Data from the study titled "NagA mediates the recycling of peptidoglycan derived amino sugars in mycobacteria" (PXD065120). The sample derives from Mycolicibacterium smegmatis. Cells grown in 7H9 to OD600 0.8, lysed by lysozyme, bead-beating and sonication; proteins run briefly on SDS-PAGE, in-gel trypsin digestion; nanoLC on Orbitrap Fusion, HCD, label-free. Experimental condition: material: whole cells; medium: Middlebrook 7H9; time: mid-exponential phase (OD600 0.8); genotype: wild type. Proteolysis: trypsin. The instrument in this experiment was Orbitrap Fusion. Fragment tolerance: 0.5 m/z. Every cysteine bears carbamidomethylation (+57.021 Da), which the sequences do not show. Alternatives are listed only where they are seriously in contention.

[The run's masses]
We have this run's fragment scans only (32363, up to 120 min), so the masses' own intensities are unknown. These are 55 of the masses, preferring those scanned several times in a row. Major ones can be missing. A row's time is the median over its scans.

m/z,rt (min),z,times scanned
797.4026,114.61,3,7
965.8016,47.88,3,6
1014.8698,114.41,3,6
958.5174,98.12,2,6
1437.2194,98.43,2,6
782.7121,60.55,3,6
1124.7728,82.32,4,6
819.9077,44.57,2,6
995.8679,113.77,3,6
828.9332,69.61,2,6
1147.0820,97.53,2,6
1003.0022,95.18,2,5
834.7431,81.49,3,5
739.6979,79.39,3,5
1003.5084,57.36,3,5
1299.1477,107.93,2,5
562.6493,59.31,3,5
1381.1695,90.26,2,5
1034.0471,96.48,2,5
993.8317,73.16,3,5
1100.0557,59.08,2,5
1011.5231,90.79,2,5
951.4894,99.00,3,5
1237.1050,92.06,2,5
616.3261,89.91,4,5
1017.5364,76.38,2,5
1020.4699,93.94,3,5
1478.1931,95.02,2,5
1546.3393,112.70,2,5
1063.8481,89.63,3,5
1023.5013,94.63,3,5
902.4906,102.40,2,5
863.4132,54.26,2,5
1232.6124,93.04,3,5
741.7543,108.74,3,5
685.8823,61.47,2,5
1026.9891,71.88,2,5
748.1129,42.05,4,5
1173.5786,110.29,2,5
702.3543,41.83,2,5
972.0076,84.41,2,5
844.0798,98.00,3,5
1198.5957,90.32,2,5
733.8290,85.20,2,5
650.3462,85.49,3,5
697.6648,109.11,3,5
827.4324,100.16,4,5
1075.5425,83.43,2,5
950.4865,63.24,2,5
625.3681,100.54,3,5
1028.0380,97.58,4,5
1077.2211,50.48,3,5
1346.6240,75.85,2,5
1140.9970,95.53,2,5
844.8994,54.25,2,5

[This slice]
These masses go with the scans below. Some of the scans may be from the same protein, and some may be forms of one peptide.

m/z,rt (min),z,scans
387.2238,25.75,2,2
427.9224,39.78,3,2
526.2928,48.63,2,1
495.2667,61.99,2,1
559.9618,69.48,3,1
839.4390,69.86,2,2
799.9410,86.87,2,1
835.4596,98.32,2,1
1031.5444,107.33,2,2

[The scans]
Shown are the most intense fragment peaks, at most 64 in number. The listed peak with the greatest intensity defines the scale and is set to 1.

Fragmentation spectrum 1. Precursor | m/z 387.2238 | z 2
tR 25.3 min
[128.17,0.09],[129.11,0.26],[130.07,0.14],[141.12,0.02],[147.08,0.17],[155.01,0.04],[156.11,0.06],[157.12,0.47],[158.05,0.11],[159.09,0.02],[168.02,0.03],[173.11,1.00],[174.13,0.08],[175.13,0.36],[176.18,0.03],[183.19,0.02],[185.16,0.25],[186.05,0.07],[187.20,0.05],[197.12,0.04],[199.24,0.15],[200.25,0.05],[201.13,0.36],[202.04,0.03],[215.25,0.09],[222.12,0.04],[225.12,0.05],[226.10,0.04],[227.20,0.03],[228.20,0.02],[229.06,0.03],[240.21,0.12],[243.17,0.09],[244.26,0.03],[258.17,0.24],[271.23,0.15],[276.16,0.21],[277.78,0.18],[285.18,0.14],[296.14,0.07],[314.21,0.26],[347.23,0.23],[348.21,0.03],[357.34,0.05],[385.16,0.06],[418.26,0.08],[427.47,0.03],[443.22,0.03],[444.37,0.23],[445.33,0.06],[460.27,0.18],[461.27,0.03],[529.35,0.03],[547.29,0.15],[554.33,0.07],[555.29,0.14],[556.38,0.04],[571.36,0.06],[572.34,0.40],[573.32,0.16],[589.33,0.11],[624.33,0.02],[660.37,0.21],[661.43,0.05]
Peak annotations: 147.08: y1, 347.23: y3, 418.26: y4, 243.17: b2, 129.11: y1-H2O, 225.12: b2-H2O, 215.25: a2
Peptide matches:
1) EILAEAK: 45%
2) EIALEAK: 10%
From: Immunoglobulin G-binding protein A (spa, P38507, Staphylococcus aureus), a common contaminant, if the peptide is right

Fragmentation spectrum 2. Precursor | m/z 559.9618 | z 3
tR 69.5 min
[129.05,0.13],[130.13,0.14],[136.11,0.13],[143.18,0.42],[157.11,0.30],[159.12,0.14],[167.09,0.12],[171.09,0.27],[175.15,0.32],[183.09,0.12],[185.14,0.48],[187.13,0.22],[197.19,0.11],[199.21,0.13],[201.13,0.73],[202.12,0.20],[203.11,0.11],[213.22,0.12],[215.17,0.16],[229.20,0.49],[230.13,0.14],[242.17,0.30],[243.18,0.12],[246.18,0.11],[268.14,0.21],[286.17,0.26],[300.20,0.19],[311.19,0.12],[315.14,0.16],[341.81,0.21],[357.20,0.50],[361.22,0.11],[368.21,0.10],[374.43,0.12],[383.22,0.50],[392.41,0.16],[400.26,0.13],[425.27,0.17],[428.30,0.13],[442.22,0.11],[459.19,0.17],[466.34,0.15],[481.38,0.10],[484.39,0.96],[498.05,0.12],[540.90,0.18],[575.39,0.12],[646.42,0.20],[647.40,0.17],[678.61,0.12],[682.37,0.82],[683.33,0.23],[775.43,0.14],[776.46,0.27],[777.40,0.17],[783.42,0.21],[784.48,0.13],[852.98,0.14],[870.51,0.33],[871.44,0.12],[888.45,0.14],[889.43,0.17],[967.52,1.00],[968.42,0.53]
Peak annotations: 175.15: y1, 361.22: y2, 682.37: y5, 341.81: y5++, 783.42: y6, 392.41: y6++, 870.51: y7, 967.52: y8, 484.39: y8++, 540.90: y9++, 775.43: y14++, 129.05: b2, 242.17: b3, 357.20: b4, 428.30: b5, 157.11: y1-H2O, 400.26: a5, 159.12: imm. W, 683.33: y5 isotope, 784.48: y6 isotope, 871.44: y7 isotope, 968.42: y8 isotope
Peptide matches:
1) AGLDALGLPSTPSHWR: 99%
From: assimilatory sulfite reductase (ferredoxin) (MSMEI_4414, I7FQ98)

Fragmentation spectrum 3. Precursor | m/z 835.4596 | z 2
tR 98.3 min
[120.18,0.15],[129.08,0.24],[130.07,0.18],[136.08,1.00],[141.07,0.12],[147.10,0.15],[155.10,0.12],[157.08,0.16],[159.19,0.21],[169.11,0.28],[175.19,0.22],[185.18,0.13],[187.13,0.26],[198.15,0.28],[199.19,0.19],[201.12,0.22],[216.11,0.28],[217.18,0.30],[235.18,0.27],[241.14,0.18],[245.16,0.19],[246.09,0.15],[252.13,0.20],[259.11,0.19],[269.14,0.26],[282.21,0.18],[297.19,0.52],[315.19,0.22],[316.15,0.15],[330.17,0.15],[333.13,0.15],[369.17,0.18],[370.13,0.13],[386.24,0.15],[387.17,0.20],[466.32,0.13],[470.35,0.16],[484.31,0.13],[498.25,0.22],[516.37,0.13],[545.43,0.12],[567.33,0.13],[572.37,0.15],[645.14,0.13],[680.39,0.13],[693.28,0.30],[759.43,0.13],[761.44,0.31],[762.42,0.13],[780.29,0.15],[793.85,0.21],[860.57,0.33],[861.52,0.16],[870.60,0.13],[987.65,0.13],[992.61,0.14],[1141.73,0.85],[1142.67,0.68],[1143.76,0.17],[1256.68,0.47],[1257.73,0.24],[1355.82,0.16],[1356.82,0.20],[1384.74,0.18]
Peak annotations: 175.19: y1, 333.13: y3, 545.43: y5, 761.44: y7, 860.57: y8, 1141.73: y11, 1256.68: y12, 1355.82: y13, 129.08: b2, 216.11: b3, 315.19: b4, 157.08: y1-H2O, 198.15: b3-H2O, 297.19: b4-H2O, 386.24: a5, 762.42: y7 isotope, 861.52: y8 isotope, 1142.67: y11 isotope, 1257.73: y12 isotope
Peptide matches:
1) GASVVDPALVSELVSAR: 99%
From: Two-component system response regulator (MSMEI_0957, I7FXE1)

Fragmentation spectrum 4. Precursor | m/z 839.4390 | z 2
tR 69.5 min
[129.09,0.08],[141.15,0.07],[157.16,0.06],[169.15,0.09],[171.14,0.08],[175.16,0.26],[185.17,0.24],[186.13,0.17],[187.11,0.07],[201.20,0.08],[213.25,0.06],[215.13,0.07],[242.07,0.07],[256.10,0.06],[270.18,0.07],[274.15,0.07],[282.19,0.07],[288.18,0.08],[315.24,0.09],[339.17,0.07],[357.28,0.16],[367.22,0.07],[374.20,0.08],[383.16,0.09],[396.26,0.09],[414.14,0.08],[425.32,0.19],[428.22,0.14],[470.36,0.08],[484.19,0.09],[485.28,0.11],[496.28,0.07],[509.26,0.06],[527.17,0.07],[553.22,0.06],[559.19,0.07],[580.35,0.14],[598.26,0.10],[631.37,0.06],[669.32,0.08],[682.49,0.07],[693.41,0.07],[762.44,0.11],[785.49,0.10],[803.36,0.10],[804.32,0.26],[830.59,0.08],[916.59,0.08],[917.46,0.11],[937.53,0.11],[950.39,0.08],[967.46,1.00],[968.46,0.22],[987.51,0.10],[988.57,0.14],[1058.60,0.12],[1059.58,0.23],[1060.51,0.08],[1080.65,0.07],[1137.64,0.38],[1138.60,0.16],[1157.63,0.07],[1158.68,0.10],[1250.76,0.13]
The same neutral mass as scan 2, at another charge and at about the same time. Shared peaks include that scan's b2, b3, b4, b5, y1, y5, y8 and y8++.
Peak annotations: 175.16: y1, 682.49: y5, 967.46: y8, 484.19: y8++, 1080.65: y9, 1137.64: y10, 1250.76: y11, 804.32: y15++, 129.09: b2, 242.07: b3, 357.28: b4, 428.22: b5, 598.26: b7, 157.16: y1-H2O, 950.39: y8-NH3, 339.17: b4-H2O, 580.35: b7-H2O, 693.41: b8-H2O, 830.59: precursor-H2O++, 968.46: y8 isotope, 1138.60: y10 isotope
Peptide matches:
1) AGLDALGLPSTPSHWR: 99%
From: assimilatory sulfite reductase (ferredoxin) (MSMEI_4414, I7FQ98)

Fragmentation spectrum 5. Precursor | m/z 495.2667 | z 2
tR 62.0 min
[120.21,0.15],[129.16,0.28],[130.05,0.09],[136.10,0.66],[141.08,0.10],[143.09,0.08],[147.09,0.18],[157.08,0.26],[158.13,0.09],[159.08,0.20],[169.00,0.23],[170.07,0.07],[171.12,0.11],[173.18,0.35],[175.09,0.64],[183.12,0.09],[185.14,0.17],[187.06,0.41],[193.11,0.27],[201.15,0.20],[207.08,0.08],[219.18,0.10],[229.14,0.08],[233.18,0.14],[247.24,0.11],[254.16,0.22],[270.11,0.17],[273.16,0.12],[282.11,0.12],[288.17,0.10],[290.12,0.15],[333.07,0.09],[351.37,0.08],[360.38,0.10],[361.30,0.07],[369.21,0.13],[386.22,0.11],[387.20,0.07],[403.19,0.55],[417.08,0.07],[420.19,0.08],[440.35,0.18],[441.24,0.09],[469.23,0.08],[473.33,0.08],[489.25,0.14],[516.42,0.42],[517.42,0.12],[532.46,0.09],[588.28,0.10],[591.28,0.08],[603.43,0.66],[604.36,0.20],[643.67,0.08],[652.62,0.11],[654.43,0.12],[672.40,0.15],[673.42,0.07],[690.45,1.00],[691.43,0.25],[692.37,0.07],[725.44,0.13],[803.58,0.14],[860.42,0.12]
Peak annotations: 175.09: y1, 290.12: y2, 403.19: y3, 516.42: y4, 603.43: y5, 690.45: y6, 803.58: y7, 860.42: y8, 187.06: b2, 387.20: b4, 157.08: y1-H2O, 386.22: y3-NH3, 169.00: b2-H2O, 282.11: b3-H2O, 369.21: b4-H2O, 159.08: a2, 672.40: y6-H2O or a7, 517.42: y4 isotope, 604.36: y5 isotope, 691.43: y6 isotope
Peptide matches:
1) EGLSSLLDR: 99%
From: Two-component system response regulator (MSMEI_0957, I7FXE1)

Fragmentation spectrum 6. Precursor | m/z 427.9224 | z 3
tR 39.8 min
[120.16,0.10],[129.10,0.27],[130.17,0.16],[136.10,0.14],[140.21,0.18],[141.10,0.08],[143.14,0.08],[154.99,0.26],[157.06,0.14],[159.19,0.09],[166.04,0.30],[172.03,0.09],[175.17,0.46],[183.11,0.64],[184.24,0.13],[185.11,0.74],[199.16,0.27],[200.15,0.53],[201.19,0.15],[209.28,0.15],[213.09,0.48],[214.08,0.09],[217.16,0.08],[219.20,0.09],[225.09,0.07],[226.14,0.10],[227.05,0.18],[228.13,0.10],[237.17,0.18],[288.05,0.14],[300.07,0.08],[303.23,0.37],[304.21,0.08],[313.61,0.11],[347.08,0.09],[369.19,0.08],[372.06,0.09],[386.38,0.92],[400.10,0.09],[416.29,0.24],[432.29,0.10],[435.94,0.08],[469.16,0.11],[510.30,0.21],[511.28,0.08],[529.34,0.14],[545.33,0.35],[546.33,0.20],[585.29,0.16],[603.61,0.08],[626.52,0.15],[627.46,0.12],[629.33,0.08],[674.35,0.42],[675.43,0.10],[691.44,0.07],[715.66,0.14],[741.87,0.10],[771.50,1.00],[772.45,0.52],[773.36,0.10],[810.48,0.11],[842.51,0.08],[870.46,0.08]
Peak annotations: 175.17: y1, 303.23: y2, 432.29: y3, 545.33: y4, 674.35: y5, 771.50: y6, 386.38: y6++, 870.46: y7, 435.94: y7++, 200.15: b2, 369.19: b7++, 183.11: b2-NH3, 675.43: y5 isotope, 772.45: y6 isotope
Peptide matches:
1) AQVLVPELEKR: 99%
From: assimilatory sulfite reductase (ferredoxin) (MSMEI_4414, I7FQ98)

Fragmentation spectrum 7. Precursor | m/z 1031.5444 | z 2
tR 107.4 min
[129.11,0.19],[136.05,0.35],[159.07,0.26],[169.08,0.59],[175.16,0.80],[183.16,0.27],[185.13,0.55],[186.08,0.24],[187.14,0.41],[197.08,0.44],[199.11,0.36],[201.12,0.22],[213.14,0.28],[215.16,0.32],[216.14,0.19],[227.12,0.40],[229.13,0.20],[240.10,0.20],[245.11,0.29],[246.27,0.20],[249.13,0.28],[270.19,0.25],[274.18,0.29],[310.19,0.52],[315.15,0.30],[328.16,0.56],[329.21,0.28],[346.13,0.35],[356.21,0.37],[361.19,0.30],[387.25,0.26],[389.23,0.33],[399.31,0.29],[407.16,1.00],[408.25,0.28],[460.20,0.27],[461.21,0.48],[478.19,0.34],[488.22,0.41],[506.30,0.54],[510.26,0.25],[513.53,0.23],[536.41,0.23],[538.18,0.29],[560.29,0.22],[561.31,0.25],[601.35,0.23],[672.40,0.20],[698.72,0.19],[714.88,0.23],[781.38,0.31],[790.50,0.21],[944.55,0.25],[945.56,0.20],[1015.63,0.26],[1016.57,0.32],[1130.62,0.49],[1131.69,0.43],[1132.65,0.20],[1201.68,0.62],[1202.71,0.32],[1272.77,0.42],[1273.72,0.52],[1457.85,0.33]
Peak annotations: 175.16: y1, 387.25: y3, 944.55: y8, 1015.63: y9, 1130.62: y10, 1201.68: y11, 1272.77: y12, 1457.85: y14, 407.16: b4, 506.30: b5, 790.50: b8, 389.23: b4-H2O, 274.18: y2 or b3-H2O, 488.22: b5-H2O or y4, 601.35: y5 or y11++, 408.25: b4 isotope, 1131.69: y10 isotope, 1202.71: y11 isotope
Peptide matches:
1) SGFDVVGQAADATELLTLVR: 99%
From: Two-component system response regulator (MSMEI_0957, I7FXE1)

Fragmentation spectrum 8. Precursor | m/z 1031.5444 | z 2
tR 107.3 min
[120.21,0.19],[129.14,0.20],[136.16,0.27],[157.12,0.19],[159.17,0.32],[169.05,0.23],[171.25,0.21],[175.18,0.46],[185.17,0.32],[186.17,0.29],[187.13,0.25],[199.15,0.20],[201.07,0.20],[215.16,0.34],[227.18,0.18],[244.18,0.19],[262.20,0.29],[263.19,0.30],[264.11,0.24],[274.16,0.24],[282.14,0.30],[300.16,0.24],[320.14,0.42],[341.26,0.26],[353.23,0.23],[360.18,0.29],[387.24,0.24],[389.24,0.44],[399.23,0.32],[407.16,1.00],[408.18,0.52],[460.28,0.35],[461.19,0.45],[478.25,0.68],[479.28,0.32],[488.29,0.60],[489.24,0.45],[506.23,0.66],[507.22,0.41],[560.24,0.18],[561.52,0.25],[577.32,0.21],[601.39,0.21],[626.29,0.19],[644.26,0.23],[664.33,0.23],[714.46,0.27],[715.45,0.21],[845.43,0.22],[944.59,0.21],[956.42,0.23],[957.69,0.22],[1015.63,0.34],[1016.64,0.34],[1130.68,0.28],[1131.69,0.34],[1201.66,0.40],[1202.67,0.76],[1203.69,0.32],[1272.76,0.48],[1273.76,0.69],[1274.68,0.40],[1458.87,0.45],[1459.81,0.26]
Same precursor as scan 7 and at about the same time. Shared peaks include scan 7's b5, y1, y3, y8, y9, y10, y11 and y12.
Peak annotations: 175.18: y1, 387.24: y3, 488.29: y4, 601.39: y5, 714.46: y6, 944.59: y8, 1015.63: y9, 1130.68: y10, 1201.66: y11, 1272.76: y12, 407.16: b4, 506.23: b5, 157.12: y1-H2O, 389.24: b4-H2O, 644.26: b7-H2O, 478.25: a5, 577.32: a6, 274.16: y2 or b3-H2O, 120.21: imm. F
Peptide matches:
1) SGFDVVGQAADATELLTLVR: 99%
From: Two-component system response regulator (MSMEI_0957, I7FXE1)

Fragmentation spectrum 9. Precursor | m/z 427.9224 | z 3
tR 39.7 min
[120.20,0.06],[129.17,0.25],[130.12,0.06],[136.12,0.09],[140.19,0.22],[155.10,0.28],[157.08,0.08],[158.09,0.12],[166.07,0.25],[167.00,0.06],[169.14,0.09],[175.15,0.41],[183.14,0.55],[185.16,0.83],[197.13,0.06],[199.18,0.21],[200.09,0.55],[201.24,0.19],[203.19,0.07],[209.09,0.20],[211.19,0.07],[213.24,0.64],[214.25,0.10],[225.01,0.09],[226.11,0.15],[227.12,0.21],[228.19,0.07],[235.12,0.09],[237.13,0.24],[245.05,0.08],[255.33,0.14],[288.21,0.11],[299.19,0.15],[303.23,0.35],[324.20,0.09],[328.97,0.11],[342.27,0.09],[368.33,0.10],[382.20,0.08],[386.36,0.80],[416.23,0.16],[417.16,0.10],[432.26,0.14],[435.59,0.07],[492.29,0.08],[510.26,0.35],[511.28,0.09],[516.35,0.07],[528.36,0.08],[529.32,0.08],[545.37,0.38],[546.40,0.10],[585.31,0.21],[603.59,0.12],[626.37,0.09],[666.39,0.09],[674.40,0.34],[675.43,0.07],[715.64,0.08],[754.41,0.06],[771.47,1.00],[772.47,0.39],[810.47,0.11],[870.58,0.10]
The same precursor as scan 6 and at about the same time. The peaks in common include that scan's y1, y2, y3, y4, y5, y6, y6++ and y7.
Peak annotations: 175.15: y1, 303.23: y2, 432.26: y3, 545.37: y4, 674.40: y5, 771.47: y6, 386.36: y6++, 870.58: y7, 492.29: y8++, 200.09: b2, 299.19: b3, 157.08: y1-H2O, 158.09: y1-NH3, 528.36: y4-NH3, 754.41: y6-NH3, 183.14: b2-NH3, 546.40: y4 isotope, 675.43: y5 isotope, 772.47: y6 isotope
Peptide matches:
1) AQVLVPELEKR: 99%
From: assimilatory sulfite reductase (ferredoxin) (MSMEI_4414, I7FQ98)

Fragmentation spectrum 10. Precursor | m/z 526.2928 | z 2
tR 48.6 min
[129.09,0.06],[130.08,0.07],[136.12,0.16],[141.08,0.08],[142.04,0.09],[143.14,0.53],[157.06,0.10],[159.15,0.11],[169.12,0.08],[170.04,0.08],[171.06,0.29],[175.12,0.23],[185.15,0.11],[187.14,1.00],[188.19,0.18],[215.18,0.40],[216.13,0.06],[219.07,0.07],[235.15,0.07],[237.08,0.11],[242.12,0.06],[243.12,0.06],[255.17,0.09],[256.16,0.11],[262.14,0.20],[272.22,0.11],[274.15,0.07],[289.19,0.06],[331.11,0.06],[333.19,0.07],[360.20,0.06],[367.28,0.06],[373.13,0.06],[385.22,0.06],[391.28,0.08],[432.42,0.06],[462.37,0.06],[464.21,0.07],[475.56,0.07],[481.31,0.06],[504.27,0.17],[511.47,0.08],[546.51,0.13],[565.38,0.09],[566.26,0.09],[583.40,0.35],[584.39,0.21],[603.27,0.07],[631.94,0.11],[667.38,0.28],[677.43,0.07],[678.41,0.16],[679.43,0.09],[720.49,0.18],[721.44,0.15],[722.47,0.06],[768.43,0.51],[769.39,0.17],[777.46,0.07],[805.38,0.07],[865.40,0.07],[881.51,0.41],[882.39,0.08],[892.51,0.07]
Peak annotations: 175.12: y1, 262.14: y2, 391.28: y3, 504.27: y4, 667.38: y5, 768.43: y6, 881.51: y7, 171.06: b2, 385.22: b4, 157.06: y1-H2O, 373.13: y3-H2O, 367.28: b4-H2O, 143.14: a2, 256.16: a3, 136.12: imm. Y, 769.39: y6 isotope, 882.39: y7 isotope
Peptide matches:
1) AVITYLESR: 99%
From: Two-component system response regulator (MSMEI_0957, I7FXE1)

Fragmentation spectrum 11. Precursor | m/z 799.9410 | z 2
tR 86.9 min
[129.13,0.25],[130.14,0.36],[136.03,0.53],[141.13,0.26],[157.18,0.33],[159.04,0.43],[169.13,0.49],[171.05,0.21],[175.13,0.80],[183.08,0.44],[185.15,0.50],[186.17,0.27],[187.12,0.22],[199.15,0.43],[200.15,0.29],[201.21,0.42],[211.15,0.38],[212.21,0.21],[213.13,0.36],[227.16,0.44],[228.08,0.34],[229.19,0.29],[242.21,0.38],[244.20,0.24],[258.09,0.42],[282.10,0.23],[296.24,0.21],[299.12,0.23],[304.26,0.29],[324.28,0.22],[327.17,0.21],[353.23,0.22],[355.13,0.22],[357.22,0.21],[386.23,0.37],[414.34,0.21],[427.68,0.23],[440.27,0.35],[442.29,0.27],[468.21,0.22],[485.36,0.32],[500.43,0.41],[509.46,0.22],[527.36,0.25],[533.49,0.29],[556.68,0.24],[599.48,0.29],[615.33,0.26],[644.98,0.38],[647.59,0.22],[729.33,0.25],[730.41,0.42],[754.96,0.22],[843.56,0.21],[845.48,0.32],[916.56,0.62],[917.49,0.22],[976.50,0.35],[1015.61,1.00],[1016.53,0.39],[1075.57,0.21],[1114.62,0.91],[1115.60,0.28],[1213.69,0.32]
Peak annotations: 175.13: y1, 500.43: y4, 615.33: y5, 730.41: y6, 845.48: y7, 916.56: y8, 1015.61: y9, 1114.62: y10, 1213.69: y11, 258.09: b3, 386.23: b4, 485.36: b5, 157.18: y1-H2O, 414.34: y7-H2O++, 468.21: b5-NH3, 917.49: y8 isotope, 1016.53: y9 isotope, 1115.60: y10 isotope
Peptide matches:
1) SGLQVVVADDDVLLR: 99%
From: Two-component system response regulator (MSMEI_0957, I7FXE1)

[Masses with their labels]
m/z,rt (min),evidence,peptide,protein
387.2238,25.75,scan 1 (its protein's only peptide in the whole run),EILAEAK (only a guess),"spa of Staphylococcus aureus, a contaminant, if the peptide is right (rests on one peptide)"
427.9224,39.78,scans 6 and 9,AQVLVPELEKR,assimilatory sulfite reductase (ferredoxin) (I7FQ98)
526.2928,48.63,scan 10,AVITYLESR,Two-component system response regulator (I7FXE1)
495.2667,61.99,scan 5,EGLSSLLDR,Two-component system response regulator (I7FXE1)
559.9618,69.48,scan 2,AGLDALGLPSTPSHWR,assimilatory sulfite reductase (ferredoxin) (I7FQ98)
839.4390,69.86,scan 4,AGLDALGLPSTPSHWR,assimilatory sulfite reductase (ferredoxin) (I7FQ98)
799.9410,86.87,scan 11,SGLQVVVADDDVLLR,Two-component system response regulator (I7FXE1)
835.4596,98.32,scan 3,GASVVDPALVSELVSAR,Two-component system response regulator (I7FXE1)
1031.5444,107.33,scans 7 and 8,SGFDVVGQAADATELLTLVR,Two-component system response regulator (I7FXE1)

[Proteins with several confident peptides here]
- Scans 2, 4, 6 and 9: 2 peptides of assimilatory sulfite reductase (ferredoxin) (MSMEI_4414, I7FQ98). These scans cover residues 411-426 and 449-459 of its 569 residues.
- Scans 3, 5, 7, 8, 10 and 11: 5 peptides of Two-component system response regulator (MSMEI_0957, I7FXE1). These scans cover residues 2-45, 128-144 and 209-217 of its 217 residues.